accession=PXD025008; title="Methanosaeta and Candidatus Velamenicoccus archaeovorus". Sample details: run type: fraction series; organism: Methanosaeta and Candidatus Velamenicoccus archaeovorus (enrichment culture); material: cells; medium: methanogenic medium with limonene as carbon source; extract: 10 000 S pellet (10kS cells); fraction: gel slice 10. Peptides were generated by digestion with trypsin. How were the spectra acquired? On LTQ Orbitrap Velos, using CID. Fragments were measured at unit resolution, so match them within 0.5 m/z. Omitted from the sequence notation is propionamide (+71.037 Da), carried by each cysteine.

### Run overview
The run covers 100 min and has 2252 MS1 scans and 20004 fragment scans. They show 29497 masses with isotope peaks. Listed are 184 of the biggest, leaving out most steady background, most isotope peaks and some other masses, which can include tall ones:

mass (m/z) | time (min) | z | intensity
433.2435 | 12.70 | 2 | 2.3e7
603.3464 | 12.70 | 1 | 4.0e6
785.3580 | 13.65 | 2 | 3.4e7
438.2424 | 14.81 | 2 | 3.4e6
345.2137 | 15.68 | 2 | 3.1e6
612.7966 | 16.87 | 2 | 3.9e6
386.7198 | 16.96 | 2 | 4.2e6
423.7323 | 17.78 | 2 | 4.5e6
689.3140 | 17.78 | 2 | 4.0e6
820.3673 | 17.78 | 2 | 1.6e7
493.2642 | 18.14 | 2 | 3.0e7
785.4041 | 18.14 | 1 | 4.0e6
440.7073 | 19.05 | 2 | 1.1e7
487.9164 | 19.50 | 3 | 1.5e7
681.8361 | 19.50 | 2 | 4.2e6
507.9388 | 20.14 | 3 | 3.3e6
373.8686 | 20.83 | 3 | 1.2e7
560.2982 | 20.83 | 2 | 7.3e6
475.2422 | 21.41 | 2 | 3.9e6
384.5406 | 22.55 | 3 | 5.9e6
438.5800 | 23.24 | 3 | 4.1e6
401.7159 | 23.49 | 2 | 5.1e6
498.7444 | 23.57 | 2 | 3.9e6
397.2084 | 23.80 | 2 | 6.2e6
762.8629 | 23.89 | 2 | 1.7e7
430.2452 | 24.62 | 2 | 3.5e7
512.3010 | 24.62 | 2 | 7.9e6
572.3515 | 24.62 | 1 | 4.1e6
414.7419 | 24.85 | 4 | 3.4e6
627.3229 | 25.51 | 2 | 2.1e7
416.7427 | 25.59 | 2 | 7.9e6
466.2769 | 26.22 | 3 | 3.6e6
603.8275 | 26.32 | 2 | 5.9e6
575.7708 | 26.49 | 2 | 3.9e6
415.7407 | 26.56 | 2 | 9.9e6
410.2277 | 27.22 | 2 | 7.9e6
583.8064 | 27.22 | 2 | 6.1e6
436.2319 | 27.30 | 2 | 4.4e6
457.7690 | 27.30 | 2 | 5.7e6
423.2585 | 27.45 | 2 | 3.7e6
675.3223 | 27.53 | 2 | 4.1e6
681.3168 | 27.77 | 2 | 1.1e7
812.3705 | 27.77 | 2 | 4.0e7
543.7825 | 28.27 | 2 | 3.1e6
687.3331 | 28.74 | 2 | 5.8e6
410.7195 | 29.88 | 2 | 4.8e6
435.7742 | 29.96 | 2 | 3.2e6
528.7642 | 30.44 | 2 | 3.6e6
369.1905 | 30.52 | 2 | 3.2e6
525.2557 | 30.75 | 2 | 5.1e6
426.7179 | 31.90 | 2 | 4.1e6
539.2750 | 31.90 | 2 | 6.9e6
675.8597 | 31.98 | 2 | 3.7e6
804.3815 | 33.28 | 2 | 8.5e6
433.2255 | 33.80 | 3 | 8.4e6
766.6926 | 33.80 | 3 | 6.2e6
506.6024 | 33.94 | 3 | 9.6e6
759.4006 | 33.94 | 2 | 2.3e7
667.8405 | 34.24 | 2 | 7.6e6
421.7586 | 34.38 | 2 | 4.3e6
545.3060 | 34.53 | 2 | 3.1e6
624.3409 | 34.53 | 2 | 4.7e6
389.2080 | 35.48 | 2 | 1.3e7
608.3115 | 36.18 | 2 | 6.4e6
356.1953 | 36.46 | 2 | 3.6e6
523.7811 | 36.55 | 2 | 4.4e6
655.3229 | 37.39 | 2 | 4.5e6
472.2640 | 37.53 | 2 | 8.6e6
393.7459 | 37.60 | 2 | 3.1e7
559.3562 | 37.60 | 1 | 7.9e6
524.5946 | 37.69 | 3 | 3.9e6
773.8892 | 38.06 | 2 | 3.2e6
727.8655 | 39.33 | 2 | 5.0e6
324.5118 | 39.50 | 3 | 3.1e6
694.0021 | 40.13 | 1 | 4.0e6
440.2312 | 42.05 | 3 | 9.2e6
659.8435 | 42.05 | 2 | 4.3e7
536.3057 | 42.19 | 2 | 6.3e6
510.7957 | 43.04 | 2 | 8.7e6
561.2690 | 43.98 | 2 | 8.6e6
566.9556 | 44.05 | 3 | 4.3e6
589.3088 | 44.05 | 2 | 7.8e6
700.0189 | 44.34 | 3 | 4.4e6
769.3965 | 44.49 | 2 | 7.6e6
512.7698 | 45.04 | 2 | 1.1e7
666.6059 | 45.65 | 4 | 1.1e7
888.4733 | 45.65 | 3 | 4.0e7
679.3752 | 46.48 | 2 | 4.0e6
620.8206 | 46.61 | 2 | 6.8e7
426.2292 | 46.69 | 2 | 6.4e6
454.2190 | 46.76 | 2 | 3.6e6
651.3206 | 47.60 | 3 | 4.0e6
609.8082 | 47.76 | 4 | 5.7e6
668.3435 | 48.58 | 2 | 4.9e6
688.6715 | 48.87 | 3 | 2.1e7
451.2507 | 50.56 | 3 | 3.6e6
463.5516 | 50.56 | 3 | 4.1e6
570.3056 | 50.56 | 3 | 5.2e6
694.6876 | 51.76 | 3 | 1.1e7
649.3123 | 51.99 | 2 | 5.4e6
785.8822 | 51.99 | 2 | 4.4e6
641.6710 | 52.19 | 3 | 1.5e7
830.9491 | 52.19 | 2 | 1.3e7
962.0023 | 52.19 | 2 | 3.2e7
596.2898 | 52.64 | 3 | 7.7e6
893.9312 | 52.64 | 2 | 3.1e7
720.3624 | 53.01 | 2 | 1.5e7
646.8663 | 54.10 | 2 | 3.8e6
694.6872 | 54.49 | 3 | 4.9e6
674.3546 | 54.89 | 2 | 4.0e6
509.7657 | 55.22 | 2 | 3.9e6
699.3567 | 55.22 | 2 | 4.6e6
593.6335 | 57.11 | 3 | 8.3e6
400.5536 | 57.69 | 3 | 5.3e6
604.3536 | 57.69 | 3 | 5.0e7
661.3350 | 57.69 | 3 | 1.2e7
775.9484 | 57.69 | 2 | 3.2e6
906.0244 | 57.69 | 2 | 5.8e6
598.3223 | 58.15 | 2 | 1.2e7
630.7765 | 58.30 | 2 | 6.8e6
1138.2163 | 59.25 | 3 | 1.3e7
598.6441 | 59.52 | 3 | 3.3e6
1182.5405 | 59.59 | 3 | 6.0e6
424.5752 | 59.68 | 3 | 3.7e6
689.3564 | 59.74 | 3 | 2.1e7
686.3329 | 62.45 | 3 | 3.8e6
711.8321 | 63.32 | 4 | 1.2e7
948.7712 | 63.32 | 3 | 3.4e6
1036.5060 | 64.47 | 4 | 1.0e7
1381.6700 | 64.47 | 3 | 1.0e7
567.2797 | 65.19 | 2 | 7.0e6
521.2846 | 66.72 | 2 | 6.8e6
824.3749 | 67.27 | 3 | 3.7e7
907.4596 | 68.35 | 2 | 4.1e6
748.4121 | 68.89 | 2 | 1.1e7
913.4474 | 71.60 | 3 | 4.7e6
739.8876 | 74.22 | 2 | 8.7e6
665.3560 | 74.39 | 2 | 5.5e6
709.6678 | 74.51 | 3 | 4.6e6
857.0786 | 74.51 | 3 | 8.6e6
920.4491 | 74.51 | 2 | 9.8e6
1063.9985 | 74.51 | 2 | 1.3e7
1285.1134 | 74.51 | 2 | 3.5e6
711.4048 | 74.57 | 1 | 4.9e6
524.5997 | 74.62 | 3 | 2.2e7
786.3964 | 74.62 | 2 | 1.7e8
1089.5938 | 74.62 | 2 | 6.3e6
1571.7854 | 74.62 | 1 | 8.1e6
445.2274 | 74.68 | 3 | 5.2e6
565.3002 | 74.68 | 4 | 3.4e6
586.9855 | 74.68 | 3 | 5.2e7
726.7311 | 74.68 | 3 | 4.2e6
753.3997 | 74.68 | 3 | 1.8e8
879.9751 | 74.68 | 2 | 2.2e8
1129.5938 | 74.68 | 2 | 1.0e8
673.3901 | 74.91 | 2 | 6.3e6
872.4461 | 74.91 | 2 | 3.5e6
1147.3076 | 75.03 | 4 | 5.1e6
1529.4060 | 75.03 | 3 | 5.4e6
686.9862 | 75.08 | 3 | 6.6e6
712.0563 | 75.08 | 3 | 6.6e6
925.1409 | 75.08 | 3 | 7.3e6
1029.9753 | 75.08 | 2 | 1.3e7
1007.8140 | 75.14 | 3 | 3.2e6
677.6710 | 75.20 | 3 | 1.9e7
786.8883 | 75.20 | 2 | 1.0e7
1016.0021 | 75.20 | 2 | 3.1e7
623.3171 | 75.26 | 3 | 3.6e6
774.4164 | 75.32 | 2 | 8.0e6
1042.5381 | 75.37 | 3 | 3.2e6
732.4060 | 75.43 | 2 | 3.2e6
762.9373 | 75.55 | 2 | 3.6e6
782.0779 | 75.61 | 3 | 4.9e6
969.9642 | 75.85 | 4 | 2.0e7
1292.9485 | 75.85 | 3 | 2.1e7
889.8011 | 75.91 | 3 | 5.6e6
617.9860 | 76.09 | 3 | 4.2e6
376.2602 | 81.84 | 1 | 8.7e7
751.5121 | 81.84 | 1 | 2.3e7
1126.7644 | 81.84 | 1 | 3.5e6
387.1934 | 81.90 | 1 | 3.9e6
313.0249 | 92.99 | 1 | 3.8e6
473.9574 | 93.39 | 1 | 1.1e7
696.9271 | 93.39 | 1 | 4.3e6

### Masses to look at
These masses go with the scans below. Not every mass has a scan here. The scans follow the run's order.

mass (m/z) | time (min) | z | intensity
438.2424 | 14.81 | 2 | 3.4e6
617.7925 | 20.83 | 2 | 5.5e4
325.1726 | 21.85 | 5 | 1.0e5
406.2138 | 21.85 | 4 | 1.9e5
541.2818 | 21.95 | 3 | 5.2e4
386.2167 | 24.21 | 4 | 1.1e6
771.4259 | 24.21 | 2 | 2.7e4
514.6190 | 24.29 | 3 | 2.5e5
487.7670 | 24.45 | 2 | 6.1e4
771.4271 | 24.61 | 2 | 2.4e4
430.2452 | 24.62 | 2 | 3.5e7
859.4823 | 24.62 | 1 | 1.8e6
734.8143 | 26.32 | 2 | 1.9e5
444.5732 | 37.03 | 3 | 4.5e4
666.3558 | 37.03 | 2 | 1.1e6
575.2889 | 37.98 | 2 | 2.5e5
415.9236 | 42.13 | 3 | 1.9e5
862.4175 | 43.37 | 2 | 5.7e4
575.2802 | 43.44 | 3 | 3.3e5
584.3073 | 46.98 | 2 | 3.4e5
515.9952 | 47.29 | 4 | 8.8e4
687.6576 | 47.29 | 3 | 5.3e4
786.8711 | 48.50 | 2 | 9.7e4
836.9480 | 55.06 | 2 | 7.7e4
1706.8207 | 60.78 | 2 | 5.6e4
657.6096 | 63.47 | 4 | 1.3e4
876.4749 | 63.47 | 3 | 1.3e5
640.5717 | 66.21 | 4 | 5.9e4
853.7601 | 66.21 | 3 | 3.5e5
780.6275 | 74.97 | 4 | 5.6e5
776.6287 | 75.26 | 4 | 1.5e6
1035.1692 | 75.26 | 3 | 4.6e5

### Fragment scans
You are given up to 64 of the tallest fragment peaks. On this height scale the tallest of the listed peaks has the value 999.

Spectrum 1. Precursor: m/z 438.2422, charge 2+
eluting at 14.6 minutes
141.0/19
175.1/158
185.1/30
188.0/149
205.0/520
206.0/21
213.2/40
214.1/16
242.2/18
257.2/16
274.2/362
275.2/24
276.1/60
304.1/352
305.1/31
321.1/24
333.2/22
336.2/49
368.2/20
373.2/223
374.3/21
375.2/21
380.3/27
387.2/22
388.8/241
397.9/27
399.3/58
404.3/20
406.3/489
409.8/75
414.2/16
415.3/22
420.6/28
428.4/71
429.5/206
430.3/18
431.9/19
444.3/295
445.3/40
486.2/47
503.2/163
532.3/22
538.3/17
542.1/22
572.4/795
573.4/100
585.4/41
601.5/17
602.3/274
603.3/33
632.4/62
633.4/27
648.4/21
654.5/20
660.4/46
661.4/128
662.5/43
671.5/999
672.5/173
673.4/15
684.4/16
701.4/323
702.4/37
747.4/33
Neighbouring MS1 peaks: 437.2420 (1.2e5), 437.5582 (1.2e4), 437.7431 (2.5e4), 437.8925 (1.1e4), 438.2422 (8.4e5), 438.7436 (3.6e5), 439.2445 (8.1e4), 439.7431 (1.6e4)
Peptide call: GM[+15.9949]VQAVVR (high, 99%)
Fragment assignments:
| m/z | ion |
|---|---|
| 175.1 | y1 |
| 205.0 | b2 |
| 274.2 | y2 |
| 276.1 | a3 |
| 304.1 | b3 |
| 336.2 | y6²⁺ |
| 373.2 | y3 |
| 374.3 | y3+i |
| 409.8 | y7²⁺ |
| 414.2 | b4-H2O |
| 415.3 | b4-NH3 |
| 429.5 | parent-H2O²⁺ |
| 444.3 | y4 |
| 445.3 | y4+i |
| 486.2 | b5-NH3 |
| 503.2 | b5 |
| 572.4 | y5 |
| 573.4 | y5+i |
| 585.4 | b6-NH3 |
| 602.3 | b6 |
| 603.3 | b6+i |
| 654.5 | y6-NH3 |
| 671.5 | y6 |
| 672.5 | y6+i |
| 701.4 | b7 |
| 702.4 | b7+i |

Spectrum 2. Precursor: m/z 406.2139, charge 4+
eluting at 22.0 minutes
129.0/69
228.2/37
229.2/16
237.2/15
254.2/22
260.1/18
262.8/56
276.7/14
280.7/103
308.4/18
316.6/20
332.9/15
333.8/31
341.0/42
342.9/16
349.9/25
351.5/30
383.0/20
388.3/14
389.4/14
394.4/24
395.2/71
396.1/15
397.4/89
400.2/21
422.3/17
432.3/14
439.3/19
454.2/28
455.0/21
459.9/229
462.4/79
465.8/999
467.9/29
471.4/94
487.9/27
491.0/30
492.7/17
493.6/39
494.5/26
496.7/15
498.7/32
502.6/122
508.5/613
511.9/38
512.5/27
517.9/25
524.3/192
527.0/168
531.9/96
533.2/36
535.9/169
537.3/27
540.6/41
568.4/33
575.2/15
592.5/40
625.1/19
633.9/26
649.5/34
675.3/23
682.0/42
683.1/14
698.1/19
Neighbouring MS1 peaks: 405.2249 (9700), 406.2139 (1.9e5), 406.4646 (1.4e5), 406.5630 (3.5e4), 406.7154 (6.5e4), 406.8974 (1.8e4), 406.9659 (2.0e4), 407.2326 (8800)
Peptide call: VKPNIEEHDYHIK (high, 99%)
Fragment assignments:
| m/z | ion |
|---|---|
| 228.2 | b2 |
| 280.7 | y4²⁺ |
| 397.4 | y3 |
| 459.9 | y11-H2O³⁺ or y11-NH3³⁺ |
| 465.8 | y11³⁺ |
| 471.4 | y7²⁺ |
| 508.5 | y12³⁺ |
| 524.3 | a5 |
| 527.0 | y8-H2O²⁺ |
| 531.9 | b9²⁺ |
| 535.9 | y8²⁺ |
| 649.5 | y10²⁺ |
| 675.3 | y5 |
| 682.0 | b11²⁺ |

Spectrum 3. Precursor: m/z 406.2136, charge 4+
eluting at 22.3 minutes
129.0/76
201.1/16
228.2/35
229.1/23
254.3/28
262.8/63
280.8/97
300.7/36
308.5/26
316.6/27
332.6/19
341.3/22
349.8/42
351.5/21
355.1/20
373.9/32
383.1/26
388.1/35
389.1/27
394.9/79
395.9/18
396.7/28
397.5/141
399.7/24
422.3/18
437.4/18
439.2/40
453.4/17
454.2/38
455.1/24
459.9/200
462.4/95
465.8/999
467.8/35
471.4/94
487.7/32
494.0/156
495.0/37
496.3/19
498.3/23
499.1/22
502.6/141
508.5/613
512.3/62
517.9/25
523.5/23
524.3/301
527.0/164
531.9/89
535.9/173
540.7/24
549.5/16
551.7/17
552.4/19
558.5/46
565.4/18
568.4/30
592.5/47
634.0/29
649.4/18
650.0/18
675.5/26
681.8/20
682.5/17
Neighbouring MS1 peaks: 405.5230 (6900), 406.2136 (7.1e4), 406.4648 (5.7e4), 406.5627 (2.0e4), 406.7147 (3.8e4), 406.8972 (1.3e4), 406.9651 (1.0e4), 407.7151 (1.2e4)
Same precursor as scan 2 and at about the same time. Recurring here: scan 2's b2, b9²⁺, y4²⁺, y5, y7²⁺, y8²⁺, y11³⁺ and y12³⁺.
Peptide call: VKPNIEEHDYHIK (high, 99%)
Fragment assignments:
| m/z | ion |
|---|---|
| 228.2 | b2 |
| 280.8 | y4²⁺ |
| 341.3 | b6²⁺ |
| 439.2 | b4 |
| 462.4 | y7-H2O²⁺ |
| 465.8 | y11³⁺ |
| 471.4 | y7²⁺ |
| 508.5 | y12³⁺ |
| 524.3 | a5 |
| 527.0 | y8-H2O²⁺ |
| 531.9 | b9²⁺ |
| 535.9 | y8²⁺ |
| 592.5 | y9²⁺ |
| 675.5 | y5 |

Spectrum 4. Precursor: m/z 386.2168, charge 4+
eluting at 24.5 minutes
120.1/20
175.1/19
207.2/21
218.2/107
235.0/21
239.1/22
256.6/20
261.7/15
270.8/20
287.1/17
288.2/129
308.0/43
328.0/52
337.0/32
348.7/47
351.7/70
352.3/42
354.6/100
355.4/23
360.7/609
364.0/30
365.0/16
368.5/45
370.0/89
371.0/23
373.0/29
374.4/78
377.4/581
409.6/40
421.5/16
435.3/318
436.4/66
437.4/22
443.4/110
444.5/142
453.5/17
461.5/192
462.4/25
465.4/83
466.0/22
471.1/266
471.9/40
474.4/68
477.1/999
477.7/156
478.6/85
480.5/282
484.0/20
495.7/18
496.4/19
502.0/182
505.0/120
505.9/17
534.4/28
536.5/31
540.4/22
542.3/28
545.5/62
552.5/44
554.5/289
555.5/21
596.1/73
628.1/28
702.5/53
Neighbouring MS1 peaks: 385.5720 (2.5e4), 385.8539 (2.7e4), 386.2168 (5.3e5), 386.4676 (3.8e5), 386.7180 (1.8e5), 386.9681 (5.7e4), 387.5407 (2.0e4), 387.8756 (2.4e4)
Peptide call: LTHSTDGKPAVFIR (high, 99%)
Fragment assignments:
| m/z | ion |
|---|---|
| 120.1 | immonium F |
| 218.2 | y3²⁺ |
| 288.2 | y2 |
| 352.3 | b3 |
| 370.0 | b11³⁺ |
| 435.3 | y3 |
| 436.4 | y3+i |
| 443.4 | y12³⁺ |
| 444.5 | y8²⁺ |
| 477.1 | y13³⁺ |
| 502.0 | y9²⁺ |
| 505.0 | b10²⁺ |
| 534.4 | y4 |
| 552.5 | y10²⁺ |
| 554.5 | b11²⁺ |
| 596.1 | y11²⁺ |
| 702.5 | y6 |

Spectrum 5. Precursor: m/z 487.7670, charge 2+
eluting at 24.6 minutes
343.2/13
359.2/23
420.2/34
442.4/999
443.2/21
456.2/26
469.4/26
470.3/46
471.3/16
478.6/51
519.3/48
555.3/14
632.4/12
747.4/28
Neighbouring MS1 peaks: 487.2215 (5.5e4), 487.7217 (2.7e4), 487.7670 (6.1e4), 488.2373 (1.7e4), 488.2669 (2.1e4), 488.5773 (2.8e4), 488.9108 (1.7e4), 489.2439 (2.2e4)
Peptide call: LNDIVGTSR (fairly high, 90%)
Fragment assignments:
| m/z | ion |
|---|---|
| 343.2 | b3 |
| 420.2 | y4 |
| 456.2 | b4 |
| 519.3 | y5 |
| 555.3 | b5 |
| 747.4 | y7 |

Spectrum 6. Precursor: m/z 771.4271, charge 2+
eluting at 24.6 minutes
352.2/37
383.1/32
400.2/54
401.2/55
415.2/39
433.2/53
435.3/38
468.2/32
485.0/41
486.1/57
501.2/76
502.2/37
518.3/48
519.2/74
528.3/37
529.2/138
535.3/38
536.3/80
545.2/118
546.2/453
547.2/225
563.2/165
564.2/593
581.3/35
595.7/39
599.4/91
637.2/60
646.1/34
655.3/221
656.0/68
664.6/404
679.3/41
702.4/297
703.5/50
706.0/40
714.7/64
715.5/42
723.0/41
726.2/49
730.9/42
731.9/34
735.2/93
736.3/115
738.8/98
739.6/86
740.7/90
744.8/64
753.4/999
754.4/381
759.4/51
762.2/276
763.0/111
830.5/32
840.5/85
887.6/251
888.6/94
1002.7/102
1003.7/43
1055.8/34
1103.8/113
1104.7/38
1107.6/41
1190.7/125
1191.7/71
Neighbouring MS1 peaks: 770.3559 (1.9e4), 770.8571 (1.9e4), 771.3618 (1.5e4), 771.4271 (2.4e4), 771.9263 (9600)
Same neutral mass as scan 4, at another charge and at about the same time. The peaks in common include that scan's b3, y3 and y6.
Peptide call: LTHSTDGKPAVFIR (high, 99%)
Fragment assignments:
| m/z | ion |
|---|---|
| 352.2 | b3 |
| 435.3 | y3 |
| 637.2 | b6-H2O |
| 655.3 | b6 |
| 664.6 | y12²⁺ |
| 702.4 | y6 |
| 703.5 | y6+i |
| 762.2 | parent-H2O²⁺ |
| 830.5 | y7 |
| 840.5 | b8 |
| 887.6 | y8 |
| 888.6 | y8+i |
| 1002.7 | y9 |
| 1003.7 | y9+i |
| 1103.8 | y10 |
| 1104.7 | y10+i |
| 1107.6 | b11 |
| 1190.7 | y11 |
| 1191.7 | y11+i |

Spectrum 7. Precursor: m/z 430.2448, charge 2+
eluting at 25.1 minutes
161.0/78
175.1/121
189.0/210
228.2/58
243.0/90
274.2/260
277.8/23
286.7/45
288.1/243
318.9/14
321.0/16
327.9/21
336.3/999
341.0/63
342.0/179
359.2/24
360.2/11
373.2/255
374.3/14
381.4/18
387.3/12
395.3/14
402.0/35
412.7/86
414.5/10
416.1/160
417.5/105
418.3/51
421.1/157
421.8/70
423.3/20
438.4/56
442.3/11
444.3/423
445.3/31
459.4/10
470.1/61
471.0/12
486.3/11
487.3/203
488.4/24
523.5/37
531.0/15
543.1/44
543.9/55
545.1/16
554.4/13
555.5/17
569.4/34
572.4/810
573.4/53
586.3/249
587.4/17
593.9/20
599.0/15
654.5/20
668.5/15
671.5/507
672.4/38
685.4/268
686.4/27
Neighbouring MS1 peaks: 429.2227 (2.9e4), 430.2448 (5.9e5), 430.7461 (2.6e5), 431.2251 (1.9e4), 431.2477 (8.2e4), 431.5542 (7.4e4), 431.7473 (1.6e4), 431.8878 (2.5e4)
Relative to scan 1, the neutral mass is about 15.99 Da lighter. Shared peaks include scan 1's y1, y2, y3, y4, y5, y6 and y6²⁺. Shifted by that mass: that scan's b2 to 189.0, b3 to 288.1, b5 to 487.3, b6 to 586.3, b7 to 685.4.
Peptide call: GMVQAVVR (high, 99%)
Fragment assignments:
| m/z | ion |
|---|---|
| 161.0 | a2 |
| 175.1 | y1 |
| 189.0 | b2 |
| 274.2 | y2 |
| 286.7 | y5²⁺ |
| 288.1 | b3 |
| 336.3 | y6²⁺ |
| 373.2 | y3 |
| 374.3 | y3+i |
| 416.1 | b4 |
| 421.1 | parent-H2O²⁺ |
| 444.3 | y4 |
| 445.3 | y4+i |
| 470.1 | b5-NH3 |
| 471.0 | b5-NH3+i |
| 487.3 | b5 |
| 488.4 | b5+i |
| 572.4 | y5 |
| 573.4 | y5+i |
| 586.3 | b6 |
| 587.4 | b6+i |
| 671.5 | y6 |
| 672.4 | y6+i |
| 685.4 | b7 |
| 686.4 | b7+i |

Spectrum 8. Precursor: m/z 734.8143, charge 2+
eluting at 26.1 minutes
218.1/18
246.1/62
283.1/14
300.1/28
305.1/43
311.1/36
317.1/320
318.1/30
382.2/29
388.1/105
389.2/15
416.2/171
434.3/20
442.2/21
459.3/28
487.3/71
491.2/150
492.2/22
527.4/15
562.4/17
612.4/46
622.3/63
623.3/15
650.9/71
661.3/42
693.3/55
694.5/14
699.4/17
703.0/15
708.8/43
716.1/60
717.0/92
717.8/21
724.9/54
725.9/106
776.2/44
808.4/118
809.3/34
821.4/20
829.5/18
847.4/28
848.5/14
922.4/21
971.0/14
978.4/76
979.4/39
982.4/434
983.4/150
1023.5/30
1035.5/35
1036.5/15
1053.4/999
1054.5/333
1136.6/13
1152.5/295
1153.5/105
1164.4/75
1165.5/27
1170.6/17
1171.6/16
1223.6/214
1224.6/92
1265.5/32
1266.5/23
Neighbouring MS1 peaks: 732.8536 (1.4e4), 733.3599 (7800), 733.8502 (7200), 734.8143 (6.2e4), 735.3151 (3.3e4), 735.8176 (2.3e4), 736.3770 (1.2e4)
Peptide call: CAAVACDAMGETGK (high, 99%)
Fragment assignments:
| m/z | ion |
|---|---|
| 218.1 | a2 |
| 246.1 | b2 |
| 305.1 | y3 |
| 317.1 | b3 |
| 388.1 | a4 |
| 416.2 | b4 |
| 434.3 | y4 |
| 459.3 | a5 |
| 487.3 | b5 |
| 491.2 | y5 |
| 492.2 | y5+i |
| 612.4 | y12²⁺ |
| 622.3 | y6 |
| 623.3 | y6+i |
| 661.3 | b6 |
| 693.3 | y7 |
| 694.5 | y7+i |
| 725.9 | parent-H2O²⁺ |
| 776.2 | b7 |
| 808.4 | y8 |
| 809.3 | y8+i |
| 847.4 | b8 |
| 848.5 | b8+i |
| 978.4 | b9 |
| 979.4 | b9+i |
| 982.4 | y9 |
| 983.4 | y9+i |
| 1053.4 | y10 |
| 1054.5 | y10+i |
| 1152.5 | y11 |
| 1153.5 | y11+i |
| 1164.4 | b11 |
| 1165.5 | b11+i |
| 1223.6 | y12 |
| 1224.6 | y12+i |
| 1265.5 | b12 |
| 1266.5 | b12+i |

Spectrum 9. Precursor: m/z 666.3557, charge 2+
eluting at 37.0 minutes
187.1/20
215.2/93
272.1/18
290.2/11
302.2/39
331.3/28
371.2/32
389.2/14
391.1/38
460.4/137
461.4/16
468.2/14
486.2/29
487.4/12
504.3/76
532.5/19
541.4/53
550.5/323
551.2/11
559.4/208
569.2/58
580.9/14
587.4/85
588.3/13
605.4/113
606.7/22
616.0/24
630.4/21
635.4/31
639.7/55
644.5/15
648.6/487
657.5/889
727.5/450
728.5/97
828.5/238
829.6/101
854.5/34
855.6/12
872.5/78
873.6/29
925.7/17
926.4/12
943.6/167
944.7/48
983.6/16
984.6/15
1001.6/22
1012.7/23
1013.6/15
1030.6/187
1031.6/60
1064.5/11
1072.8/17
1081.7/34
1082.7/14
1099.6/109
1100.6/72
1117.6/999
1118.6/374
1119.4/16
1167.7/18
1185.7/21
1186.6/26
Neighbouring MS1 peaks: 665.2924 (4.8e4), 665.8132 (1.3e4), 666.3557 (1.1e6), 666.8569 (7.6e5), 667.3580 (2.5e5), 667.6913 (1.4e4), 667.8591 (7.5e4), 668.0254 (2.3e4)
Peptide call: TLSSDTPAVEALK (high, 99%)
Fragment assignments:
| m/z | ion |
|---|---|
| 187.1 | a2 |
| 215.2 | b2 |
| 302.2 | b3 |
| 331.3 | y3 |
| 371.2 | b4-H2O |
| 460.4 | y4 |
| 461.4 | y4+i |
| 486.2 | b5-H2O |
| 487.4 | b5-H2O+i |
| 504.3 | b5 |
| 541.4 | y5-H2O |
| 550.5 | y11-H2O²⁺ |
| 559.4 | y5 |
| 587.4 | b6-H2O |
| 588.3 | b6-H2O+i |
| 605.4 | b6 |
| 616.0 | y12²⁺ |
| 630.4 | y6 |
| 657.5 | parent-H2O²⁺ |
| 727.5 | y7 |
| 728.5 | y7+i |
| 828.5 | y8 |
| 829.6 | y8+i |
| 854.5 | b9-H2O |
| 855.6 | b9-H2O+i |
| 872.5 | b9 |
| 873.6 | b9+i |
| 943.6 | y9 |
| 944.7 | y9+i |
| 1001.6 | b10 |
| 1012.7 | y10-H2O |
| 1030.6 | y10 |
| 1031.6 | y10+i |
| 1099.6 | y11-H2O |
| 1117.6 | y11 |
| 1118.6 | y11+i |
| 1185.7 | b12 |

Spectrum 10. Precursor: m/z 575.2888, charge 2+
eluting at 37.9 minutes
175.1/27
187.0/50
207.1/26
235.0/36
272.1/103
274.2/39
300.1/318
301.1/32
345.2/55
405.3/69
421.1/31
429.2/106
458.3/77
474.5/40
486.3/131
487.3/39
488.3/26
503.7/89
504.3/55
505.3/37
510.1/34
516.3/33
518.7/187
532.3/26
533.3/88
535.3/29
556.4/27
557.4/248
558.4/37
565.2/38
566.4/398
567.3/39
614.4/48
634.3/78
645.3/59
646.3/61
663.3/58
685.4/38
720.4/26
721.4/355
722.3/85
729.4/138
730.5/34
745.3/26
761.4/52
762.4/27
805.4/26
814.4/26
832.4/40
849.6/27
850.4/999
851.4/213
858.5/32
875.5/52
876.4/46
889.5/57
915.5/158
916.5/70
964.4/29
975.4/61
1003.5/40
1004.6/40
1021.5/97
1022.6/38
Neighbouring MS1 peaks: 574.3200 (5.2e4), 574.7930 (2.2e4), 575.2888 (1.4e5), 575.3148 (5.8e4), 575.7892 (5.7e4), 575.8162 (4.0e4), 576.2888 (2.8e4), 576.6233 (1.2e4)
Peptide call: LWESTQMVR (high, 99%)
Fragment assignments:
| m/z | ion |
|---|---|
| 175.1 | y1 |
| 272.1 | a2 |
| 274.2 | y2 |
| 300.1 | b2 |
| 405.3 | y3 |
| 429.2 | b3 |
| 518.7 | y8²⁺ |
| 533.3 | y4 |
| 566.4 | parent-H2O²⁺ |
| 634.3 | y5 |
| 721.4 | y6 |
| 722.3 | y6+i |
| 745.3 | b6 |
| 832.4 | y7-H2O |
| 850.4 | y7 |
| 851.4 | y7+i |
| 975.4 | b8 |

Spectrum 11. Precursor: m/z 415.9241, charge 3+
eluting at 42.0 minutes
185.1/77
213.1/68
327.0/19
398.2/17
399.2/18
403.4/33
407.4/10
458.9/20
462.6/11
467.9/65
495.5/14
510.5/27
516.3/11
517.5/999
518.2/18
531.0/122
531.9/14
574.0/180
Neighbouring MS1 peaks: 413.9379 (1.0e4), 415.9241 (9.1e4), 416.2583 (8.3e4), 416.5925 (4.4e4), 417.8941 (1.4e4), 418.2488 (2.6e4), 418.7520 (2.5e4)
Peptide call: VLVEGINFVKK (fairly high, 90%)
Fragment assignments:
| m/z | ion |
|---|---|
| 185.1 | a2 |
| 213.1 | b2 |
| 403.4 | y7²⁺ |
| 458.9 | y8-H2O²⁺ |
| 467.9 | y8²⁺ |
| 517.5 | y9²⁺ |
| 574.0 | y10²⁺ |

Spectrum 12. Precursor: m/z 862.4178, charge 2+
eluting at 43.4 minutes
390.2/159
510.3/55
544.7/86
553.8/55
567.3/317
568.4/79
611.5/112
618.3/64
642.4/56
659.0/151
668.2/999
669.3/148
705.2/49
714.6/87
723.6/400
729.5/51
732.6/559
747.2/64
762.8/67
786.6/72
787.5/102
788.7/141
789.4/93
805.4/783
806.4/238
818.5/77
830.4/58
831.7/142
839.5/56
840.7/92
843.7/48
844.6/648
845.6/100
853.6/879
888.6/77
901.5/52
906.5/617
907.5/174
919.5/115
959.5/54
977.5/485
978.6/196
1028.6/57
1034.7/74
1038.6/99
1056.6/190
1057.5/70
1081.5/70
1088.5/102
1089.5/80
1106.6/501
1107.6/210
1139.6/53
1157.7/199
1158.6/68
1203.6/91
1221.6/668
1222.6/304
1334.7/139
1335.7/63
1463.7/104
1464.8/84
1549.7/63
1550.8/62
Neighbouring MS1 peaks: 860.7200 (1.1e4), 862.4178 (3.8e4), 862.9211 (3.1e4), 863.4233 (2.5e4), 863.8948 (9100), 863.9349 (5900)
Peptide call: FLEIDEATHTGTYAR (high, 99%)
Fragment assignments:
| m/z | ion |
|---|---|
| 390.2 | b3 |
| 510.3 | y4 |
| 553.8 | y10²⁺ |
| 567.3 | y5 |
| 568.4 | y5+i |
| 611.5 | y11²⁺ |
| 618.3 | b5 |
| 668.2 | y12²⁺ |
| 723.6 | y13-H2O²⁺ |
| 729.5 | b6-H2O |
| 732.6 | y13²⁺ |
| 805.4 | y7 |
| 806.4 | y7+i |
| 818.5 | b7 |
| 853.6 | parent-H2O²⁺ |
| 888.6 | y8-H2O |
| 901.5 | b8-H2O |
| 906.5 | y8 |
| 907.5 | y8+i |
| 919.5 | b8 |
| 959.5 | y9-H2O |
| 977.5 | y9 |
| 978.6 | y9+i |
| 1028.6 | a9 |
| 1038.6 | b9-H2O |
| 1056.6 | b9 |
| 1057.5 | b9+i |
| 1088.5 | y10-H2O |
| 1106.6 | y10 |
| 1107.6 | y10+i |
| 1139.6 | b10-H2O |
| 1157.7 | b10 |
| 1158.6 | b10+i |
| 1203.6 | y11-H2O |
| 1221.6 | y11 |
| 1222.6 | y11+i |
| 1334.7 | y12 |
| 1335.7 | y12+i |
| 1463.7 | y13 |
| 1464.8 | y13+i |
| 1549.7 | b14 |
| 1550.8 | b14+i |

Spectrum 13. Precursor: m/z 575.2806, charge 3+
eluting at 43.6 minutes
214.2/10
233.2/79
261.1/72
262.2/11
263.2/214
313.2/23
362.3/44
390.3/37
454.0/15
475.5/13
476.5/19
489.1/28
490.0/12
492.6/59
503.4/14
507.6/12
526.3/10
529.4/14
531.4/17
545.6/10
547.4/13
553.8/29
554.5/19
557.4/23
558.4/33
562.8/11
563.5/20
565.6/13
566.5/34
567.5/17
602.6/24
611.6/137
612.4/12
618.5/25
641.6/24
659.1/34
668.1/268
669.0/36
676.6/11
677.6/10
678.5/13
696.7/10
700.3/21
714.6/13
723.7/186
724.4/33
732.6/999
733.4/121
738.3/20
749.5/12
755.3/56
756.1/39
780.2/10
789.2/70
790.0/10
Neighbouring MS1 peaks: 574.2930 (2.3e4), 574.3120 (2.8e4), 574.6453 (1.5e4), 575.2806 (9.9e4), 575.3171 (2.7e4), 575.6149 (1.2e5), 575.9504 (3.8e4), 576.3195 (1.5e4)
The same neutral mass as scan 12, at another charge and at about the same time. Recurring here: scan 12's b3, b5, y10²⁺, y11²⁺, y12²⁺ and y13²⁺.
Peptide call: FLEIDEATHTGTYAR (high, 99%)
Fragment assignments:
| m/z | ion |
|---|---|
| 233.2 | a2 |
| 261.1 | b2 |
| 263.2 | y7-H2O³⁺ |
| 362.3 | a3 |
| 390.3 | b3 |
| 553.8 | y10²⁺ |
| 611.6 | y11²⁺ |
| 618.5 | b5 |
| 668.1 | y12²⁺ |
| 723.7 | y13-H2O²⁺ or y13-NH3²⁺ |
| 732.6 | y13²⁺ |
| 789.2 | y14²⁺ |

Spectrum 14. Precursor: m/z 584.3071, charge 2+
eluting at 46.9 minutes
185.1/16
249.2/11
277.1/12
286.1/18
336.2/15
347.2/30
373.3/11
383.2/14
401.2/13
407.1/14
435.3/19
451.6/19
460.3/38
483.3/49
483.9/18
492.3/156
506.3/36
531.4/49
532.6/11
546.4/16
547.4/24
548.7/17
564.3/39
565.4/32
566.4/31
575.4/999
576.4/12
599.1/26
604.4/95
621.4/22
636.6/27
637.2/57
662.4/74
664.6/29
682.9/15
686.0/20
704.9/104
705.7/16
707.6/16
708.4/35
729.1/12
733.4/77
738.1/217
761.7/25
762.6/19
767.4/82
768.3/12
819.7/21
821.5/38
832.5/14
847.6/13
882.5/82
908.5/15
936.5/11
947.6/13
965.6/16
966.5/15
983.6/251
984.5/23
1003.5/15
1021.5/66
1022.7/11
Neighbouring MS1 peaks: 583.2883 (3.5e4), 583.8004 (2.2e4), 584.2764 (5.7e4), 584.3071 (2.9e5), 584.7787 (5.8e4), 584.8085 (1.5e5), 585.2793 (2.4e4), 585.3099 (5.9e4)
Peptide call: ALTDYGCIIK (high, 99%)
Fragment assignments:
| m/z | ion |
|---|---|
| 483.3 | y8-H2O²⁺ |
| 492.3 | y8²⁺ |
| 547.4 | y4 |
| 564.3 | b5 |
| 575.4 | parent-H2O²⁺ |
| 604.4 | y5 |
| 621.4 | b6 |
| 767.4 | y6 |
| 768.3 | y6+i |
| 882.5 | y7 |
| 983.6 | y8 |
| 984.5 | y8+i |
| 1021.5 | b9 |
| 1022.7 | b9+i |

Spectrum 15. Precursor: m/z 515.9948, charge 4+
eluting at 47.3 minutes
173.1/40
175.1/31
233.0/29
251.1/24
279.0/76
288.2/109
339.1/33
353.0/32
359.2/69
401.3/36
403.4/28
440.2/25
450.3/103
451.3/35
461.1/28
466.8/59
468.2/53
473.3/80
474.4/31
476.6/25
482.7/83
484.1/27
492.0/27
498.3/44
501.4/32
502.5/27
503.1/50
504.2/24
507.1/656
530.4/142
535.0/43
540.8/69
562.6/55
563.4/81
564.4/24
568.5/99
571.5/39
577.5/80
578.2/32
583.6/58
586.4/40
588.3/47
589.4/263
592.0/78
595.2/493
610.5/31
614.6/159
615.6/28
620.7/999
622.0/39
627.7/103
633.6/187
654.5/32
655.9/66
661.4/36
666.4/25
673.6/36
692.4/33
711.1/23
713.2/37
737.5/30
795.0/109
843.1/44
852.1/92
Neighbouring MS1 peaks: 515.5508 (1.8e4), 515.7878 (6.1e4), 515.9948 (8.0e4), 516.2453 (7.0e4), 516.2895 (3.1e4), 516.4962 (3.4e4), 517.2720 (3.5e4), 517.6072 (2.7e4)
Peptide call: YDYGKEEIKESMDNALR (high, 99%)
Fragment assignments:
| m/z | ion |
|---|---|
| 175.1 | y1 |
| 251.1 | a2 |
| 279.0 | b2 |
| 288.2 | y2 |
| 359.2 | y3 |
| 468.2 | y8²⁺ |
| 473.3 | y4 |
| 474.4 | y4+i |
| 530.4 | b13³⁺ |
| 568.5 | b14³⁺ |
| 588.3 | y5 |
| 595.2 | y15³⁺ |
| 633.6 | y16³⁺ |
| 795.0 | b13²⁺ |
| 852.1 | b14²⁺ |

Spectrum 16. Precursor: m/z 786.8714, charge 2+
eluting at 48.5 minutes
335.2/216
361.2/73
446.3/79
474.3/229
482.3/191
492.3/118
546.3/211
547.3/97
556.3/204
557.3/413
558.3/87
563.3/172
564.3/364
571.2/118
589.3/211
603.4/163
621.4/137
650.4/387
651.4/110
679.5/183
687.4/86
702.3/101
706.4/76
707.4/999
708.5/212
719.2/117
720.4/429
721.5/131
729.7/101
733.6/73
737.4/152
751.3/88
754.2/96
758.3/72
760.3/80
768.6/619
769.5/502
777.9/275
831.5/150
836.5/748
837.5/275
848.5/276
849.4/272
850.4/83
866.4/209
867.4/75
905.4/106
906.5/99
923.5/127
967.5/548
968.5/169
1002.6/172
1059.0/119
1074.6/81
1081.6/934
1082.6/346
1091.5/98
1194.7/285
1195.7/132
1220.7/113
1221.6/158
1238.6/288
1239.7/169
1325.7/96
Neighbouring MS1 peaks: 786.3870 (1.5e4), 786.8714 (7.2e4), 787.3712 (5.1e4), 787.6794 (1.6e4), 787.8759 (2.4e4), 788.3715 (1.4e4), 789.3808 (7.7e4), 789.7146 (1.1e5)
Peptide call: GGTYLNMEGPAFSTK (high, 99%)
Fragment assignments:
| m/z | ion |
|---|---|
| 335.2 | y3 |
| 361.2 | b4-H2O |
| 474.3 | b5-H2O |
| 482.3 | y4 |
| 492.3 | b5 |
| 589.3 | b6-NH3 |
| 650.4 | y6 |
| 651.4 | y6+i |
| 679.5 | y12²⁺ |
| 707.4 | y7 |
| 708.5 | y7+i |
| 737.4 | b7 |
| 758.3 | y14²⁺ |
| 777.9 | parent-H2O²⁺ |
| 836.5 | y8 |
| 837.5 | y8+i |
| 848.5 | b8-H2O |
| 866.4 | b8 |
| 867.4 | b8+i |
| 905.4 | b9-H2O |
| 923.5 | b9 |
| 967.5 | y9 |
| 968.5 | y9+i |
| 1002.6 | b10-H2O |
| 1074.6 | b11-NH3 |
| 1081.6 | y10 |
| 1082.6 | y10+i |
| 1091.5 | b11 |
| 1194.7 | y11 |
| 1195.7 | y11+i |
| 1220.7 | b12-H2O |
| 1221.6 | b12-NH3 |
| 1238.6 | b12 |
| 1239.7 | b12+i |
| 1325.7 | b13 |

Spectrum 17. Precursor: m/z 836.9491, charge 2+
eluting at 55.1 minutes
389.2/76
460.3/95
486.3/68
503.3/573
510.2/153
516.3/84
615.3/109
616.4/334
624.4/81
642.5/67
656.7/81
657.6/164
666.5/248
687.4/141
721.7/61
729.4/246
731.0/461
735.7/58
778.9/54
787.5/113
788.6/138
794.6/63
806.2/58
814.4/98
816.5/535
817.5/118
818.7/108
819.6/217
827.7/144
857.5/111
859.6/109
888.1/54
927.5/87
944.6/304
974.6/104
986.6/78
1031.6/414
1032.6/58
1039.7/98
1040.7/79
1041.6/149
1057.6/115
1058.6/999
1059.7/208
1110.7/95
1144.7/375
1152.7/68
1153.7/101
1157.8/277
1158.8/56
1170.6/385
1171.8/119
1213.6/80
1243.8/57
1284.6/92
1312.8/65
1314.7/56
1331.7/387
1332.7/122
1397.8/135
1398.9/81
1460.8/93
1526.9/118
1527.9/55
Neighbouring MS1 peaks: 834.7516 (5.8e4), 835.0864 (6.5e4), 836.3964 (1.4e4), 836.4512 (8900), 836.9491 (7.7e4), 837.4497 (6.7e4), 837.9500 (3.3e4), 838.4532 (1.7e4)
Peptide call: VLECVNQSLINLEK (high, 99%)
Fragment assignments:
| m/z | ion |
|---|---|
| 389.2 | y3 |
| 486.3 | y4-NH3 |
| 503.3 | y4 |
| 516.3 | b4 |
| 615.3 | b5 |
| 616.4 | y5 |
| 657.6 | y11-H2O²⁺ |
| 666.5 | y11²⁺ |
| 729.4 | b6 or y6 |
| 731.0 | y12²⁺ |
| 787.5 | y13²⁺ |
| 816.5 | y7 |
| 817.5 | y7+i |
| 857.5 | b7 |
| 927.5 | y8-NH3 or b8-NH3 |
| 944.6 | y8 |
| 1041.6 | y9-NH3 |
| 1057.6 | b9 |
| 1058.6 | y9 |
| 1059.7 | y9+i |
| 1152.7 | b10-H2O |
| 1153.7 | b10-NH3 |
| 1157.8 | y10 |
| 1158.8 | y10+i |
| 1170.6 | b10 |
| 1171.8 | b10+i |
| 1284.6 | b11 |
| 1314.7 | y11-NH3 |
| 1331.7 | y11 |
| 1332.7 | y11+i |
| 1397.8 | b12 |
| 1398.9 | b12+i |
| 1460.8 | y12 |
| 1526.9 | b13 |
| 1527.9 | b13+i |

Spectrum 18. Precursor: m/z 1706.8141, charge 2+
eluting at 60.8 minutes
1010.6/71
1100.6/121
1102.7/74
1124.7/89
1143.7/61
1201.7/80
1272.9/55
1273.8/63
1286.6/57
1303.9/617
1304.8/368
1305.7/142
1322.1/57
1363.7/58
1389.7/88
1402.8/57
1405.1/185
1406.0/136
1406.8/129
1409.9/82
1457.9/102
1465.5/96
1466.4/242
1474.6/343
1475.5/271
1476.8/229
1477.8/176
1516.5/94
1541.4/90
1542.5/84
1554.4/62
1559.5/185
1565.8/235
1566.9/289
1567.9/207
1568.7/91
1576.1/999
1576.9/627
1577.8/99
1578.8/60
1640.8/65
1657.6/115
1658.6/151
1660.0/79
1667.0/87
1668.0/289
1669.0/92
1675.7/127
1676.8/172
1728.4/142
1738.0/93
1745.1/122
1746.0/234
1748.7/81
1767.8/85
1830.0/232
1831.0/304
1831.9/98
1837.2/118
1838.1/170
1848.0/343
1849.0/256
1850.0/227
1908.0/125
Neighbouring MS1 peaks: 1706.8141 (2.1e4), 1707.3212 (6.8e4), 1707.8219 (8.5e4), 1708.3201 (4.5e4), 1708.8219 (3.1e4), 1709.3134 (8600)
Peptide call: none found

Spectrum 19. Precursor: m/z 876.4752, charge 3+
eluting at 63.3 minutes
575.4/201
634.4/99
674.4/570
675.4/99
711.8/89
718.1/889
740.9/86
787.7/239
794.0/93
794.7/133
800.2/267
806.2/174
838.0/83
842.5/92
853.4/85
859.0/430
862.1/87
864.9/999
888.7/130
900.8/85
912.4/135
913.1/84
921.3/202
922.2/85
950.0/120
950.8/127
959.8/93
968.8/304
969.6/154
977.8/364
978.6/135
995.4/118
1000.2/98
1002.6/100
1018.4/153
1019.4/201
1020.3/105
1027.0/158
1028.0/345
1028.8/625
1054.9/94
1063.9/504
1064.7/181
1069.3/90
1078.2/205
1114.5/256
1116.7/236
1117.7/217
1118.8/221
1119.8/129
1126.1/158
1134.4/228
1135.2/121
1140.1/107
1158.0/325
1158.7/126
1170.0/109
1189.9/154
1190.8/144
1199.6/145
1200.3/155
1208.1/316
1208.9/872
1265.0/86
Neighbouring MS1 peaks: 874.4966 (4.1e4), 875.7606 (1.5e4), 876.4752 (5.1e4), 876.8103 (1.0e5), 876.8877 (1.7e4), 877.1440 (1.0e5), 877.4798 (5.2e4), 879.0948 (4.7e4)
Peptide call: VLTSTAGVVHIQASFNNTIVTIADR (high, 99%)
Fragment assignments:
| m/z | ion |
|---|---|
| 575.4 | y5 |
| 674.4 | y6 |
| 675.4 | y6+i |
| 711.8 | y13²⁺ |
| 787.7 | y7 |
| 888.7 | y8 |
| 900.8 | y16²⁺ |
| 921.3 | b18²⁺ |
| 968.8 | b19-H2O²⁺ |
| 977.8 | b19²⁺ |
| 1002.6 | y9 |
| 1028.0 | y19²⁺ |
| 1063.9 | y20²⁺ |
| 1114.5 | y21²⁺ |
| 1116.7 | y10 |
| 1134.4 | b22²⁺ |
| 1158.0 | y22²⁺ |
| 1170.0 | b23²⁺ |
| 1208.1 | y23²⁺ |
| 1265.0 | y24²⁺ |

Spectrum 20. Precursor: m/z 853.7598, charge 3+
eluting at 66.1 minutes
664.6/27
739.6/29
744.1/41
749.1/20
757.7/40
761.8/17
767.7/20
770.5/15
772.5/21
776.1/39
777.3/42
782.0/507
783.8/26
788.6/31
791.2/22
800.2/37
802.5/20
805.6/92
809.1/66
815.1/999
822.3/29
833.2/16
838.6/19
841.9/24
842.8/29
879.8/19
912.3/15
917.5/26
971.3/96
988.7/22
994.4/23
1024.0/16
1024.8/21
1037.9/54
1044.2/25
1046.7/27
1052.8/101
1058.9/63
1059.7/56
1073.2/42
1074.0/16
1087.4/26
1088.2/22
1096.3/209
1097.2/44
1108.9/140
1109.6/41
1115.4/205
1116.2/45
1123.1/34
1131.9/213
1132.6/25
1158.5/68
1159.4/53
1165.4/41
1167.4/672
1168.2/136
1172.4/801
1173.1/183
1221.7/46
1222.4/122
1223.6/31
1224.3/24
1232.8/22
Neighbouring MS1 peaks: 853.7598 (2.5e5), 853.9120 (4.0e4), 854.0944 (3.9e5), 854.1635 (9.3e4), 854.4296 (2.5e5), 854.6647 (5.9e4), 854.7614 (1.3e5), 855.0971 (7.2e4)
Peptide call: ILAASYCNIHGLWEDSRDLNVV (high, 99%)
Fragment assignments:
| m/z | ion |
|---|---|
| 782.0 | b20³⁺ |
| 802.5 | y7 |
| 815.1 | b21³⁺ |
| 917.5 | y8 |
| 971.3 | y16²⁺ |
| 1052.8 | y17²⁺ |
| 1096.3 | y18²⁺ |
| 1115.4 | b19²⁺ |
| 1131.9 | y19²⁺ |
| 1167.4 | y20²⁺ |
| 1172.4 | b20²⁺ |

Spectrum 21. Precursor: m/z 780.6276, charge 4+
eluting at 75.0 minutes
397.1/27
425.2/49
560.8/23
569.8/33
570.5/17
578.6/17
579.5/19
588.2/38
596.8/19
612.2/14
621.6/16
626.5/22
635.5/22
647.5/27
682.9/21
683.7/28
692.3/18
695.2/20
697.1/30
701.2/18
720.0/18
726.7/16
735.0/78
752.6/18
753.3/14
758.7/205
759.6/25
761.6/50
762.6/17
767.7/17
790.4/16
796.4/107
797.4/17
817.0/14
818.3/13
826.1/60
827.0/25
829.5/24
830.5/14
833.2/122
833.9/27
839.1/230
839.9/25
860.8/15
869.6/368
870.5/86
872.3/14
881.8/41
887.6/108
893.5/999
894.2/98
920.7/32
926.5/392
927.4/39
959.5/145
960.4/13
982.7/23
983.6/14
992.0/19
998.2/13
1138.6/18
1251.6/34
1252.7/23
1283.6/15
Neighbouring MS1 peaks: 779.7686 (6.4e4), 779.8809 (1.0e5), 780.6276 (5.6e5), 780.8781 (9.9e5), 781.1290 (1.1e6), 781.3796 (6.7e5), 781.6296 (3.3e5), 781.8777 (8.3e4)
Peptide call: EDVVYQLATHILSEEVTHEEM[+15.9949]FENLK (high, 99%)
Fragment assignments:
| m/z | ion |
|---|---|
| 425.2 | b4-H2O |
| 588.2 | b5-H2O |
| 635.5 | b11²⁺ |
| 647.5 | y10²⁺ |
| 697.1 | y11²⁺ |
| 758.7 | y19³⁺ |
| 761.6 | y12²⁺ |
| 796.4 | y20³⁺ |
| 826.1 | y13²⁺ |
| 829.5 | b7-H2O |
| 830.5 | b7-H2O+i |
| 833.2 | y21-H2O³⁺ or y21-NH3³⁺ |
| 839.1 | y21³⁺ |
| 869.6 | y14²⁺ |
| 887.6 | y22-NH3³⁺ or y22-H2O³⁺ |
| 893.5 | y22³⁺ |
| 926.5 | y7 |
| 927.4 | y7+i |
| 959.5 | y24³⁺ |
| 982.7 | y16²⁺ |
| 1251.6 | b11-H2O |

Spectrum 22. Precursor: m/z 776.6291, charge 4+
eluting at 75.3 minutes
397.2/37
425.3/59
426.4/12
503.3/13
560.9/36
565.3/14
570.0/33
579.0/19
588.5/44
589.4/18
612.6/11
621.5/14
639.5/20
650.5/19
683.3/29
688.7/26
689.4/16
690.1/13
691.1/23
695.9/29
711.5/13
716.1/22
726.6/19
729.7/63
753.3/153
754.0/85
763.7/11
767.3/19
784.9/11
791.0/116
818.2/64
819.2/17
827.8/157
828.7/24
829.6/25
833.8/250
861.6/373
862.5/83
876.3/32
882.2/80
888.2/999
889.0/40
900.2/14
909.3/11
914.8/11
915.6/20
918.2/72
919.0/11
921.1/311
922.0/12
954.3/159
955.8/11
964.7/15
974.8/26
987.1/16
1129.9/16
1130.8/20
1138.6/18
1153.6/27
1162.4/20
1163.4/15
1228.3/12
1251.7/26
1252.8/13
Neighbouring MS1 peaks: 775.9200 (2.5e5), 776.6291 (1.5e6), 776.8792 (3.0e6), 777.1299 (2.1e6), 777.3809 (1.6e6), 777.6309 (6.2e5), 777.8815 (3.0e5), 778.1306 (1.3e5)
Against scan 21, the neutral mass is about 15.99 Da lighter. Shifted by that mass, divided by the ion's charge: that scan's y10²⁺ to 639.5, y13²⁺ to 818.2, y14²⁺ to 861.6, y16²⁺ to 974.8, y21³⁺ to 833.8.
Peptide call: EDVVYQLATHILSEEVTHEEMFENLK (high, 99%)
Fragment assignments:
| m/z | ion |
|---|---|
| 425.3 | b4-H2O |
| 426.4 | b4-H2O+i |
| 639.5 | y10²⁺ |
| 695.9 | y17³⁺ |
| 753.3 | y19³⁺ or y12²⁺ |
| 791.0 | b14-H2O²⁺ or y20³⁺ |
| 818.2 | y13²⁺ |
| 827.8 | y21-H2O³⁺ or y21-NH3³⁺ |
| 833.8 | y21³⁺ |
| 861.6 | y14²⁺ |
| 888.2 | y22³⁺ |
| 921.1 | y23³⁺ |
| 954.3 | y24³⁺ |
| 974.8 | y16²⁺ |
| 1251.7 | b11-H2O |
| 1252.8 | b11-H2O+i |

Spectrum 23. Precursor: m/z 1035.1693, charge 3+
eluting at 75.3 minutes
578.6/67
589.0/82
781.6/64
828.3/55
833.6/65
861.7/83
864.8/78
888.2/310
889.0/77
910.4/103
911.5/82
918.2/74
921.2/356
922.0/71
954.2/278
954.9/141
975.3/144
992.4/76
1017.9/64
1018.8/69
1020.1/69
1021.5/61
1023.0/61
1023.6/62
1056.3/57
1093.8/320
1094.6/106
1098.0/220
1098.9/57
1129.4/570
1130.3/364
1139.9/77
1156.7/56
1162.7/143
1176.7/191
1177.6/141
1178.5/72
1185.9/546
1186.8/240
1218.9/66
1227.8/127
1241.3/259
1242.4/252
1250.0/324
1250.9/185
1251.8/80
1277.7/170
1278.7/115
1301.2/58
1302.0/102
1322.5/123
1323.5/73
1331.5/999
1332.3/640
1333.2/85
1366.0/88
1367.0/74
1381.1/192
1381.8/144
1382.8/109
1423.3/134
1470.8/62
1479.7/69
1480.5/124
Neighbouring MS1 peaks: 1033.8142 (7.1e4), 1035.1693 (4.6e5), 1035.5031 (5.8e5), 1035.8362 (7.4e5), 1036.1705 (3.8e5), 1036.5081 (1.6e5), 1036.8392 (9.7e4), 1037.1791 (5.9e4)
Same neutral mass as scan 22, in a different charge state and at about the same time. The peaks in common include that scan's y14²⁺, y21³⁺, y22³⁺ and y23³⁺.
Peptide call: EDVVYQLATHILSEEVTHEEMFENLK (high, 99%)
Fragment assignments:
| m/z | ion |
|---|---|
| 589.0 | y9²⁺ |
| 781.6 | y6 |
| 833.6 | y21³⁺ |
| 861.7 | y14²⁺ |
| 888.2 | y22³⁺ |
| 910.4 | y7 |
| 921.2 | y23³⁺ |
| 992.4 | y25³⁺ |
| 1021.5 | y8-H2O |
| 1093.8 | y18²⁺ |
| 1098.0 | b19²⁺ |
| 1129.4 | y19²⁺ |
| 1156.7 | b10 |
| 1176.7 | y20-H2O²⁺ or y9 |
| 1185.9 | y20²⁺ |
| 1227.8 | b21²⁺ |
| 1250.0 | y21²⁺ |
| 1277.7 | y10 |
| 1278.7 | y10+i |
| 1301.2 | b22²⁺ |
| 1331.5 | y22²⁺ |
| 1366.0 | b23²⁺ |
| 1381.1 | y23²⁺ |

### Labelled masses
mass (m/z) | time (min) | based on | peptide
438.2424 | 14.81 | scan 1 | GM[+15.9949]VQAVVR
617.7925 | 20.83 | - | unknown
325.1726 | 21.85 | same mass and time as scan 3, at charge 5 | VKPNIEEHDYHIK
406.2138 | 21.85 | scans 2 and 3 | VKPNIEEHDYHIK
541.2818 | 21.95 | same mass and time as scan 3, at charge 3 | VKPNIEEHDYHIK
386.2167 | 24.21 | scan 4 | LTHSTDGKPAVFIR
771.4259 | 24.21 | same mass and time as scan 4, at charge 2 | LTHSTDGKPAVFIR
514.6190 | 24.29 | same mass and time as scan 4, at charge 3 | LTHSTDGKPAVFIR
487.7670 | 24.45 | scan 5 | LNDIVGTSR
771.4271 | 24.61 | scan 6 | LTHSTDGKPAVFIR
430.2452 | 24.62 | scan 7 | GMVQAVVR
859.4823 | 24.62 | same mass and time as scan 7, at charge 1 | GMVQAVVR
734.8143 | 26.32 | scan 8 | CAAVACDAMGETGK
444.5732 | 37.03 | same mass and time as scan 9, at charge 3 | TLSSDTPAVEALK
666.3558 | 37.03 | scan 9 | TLSSDTPAVEALK
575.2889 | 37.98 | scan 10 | LWESTQMVR
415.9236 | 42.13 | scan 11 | VLVEGINFVKK
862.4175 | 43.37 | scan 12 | FLEIDEATHTGTYAR
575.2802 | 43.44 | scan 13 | FLEIDEATHTGTYAR
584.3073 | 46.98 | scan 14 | ALTDYGCIIK
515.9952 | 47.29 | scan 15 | YDYGKEEIKESMDNALR
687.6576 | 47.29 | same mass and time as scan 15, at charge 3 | YDYGKEEIKESMDNALR
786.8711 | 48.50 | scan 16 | GGTYLNMEGPAFSTK
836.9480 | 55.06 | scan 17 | VLECVNQSLINLEK
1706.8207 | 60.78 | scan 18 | unknown
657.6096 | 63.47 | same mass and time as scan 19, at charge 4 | VLTSTAGVVHIQASFNNTIVTIADR
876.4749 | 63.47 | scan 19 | VLTSTAGVVHIQASFNNTIVTIADR
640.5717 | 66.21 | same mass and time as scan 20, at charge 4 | ILAASYCNIHGLWEDSRDLNVV
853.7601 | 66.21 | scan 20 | ILAASYCNIHGLWEDSRDLNVV
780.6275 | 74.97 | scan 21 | EDVVYQLATHILSEEVTHEEM[+15.9949]FENLK
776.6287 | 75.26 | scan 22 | EDVVYQLATHILSEEVTHEEMFENLK
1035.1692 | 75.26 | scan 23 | EDVVYQLATHILSEEVTHEEMFENLK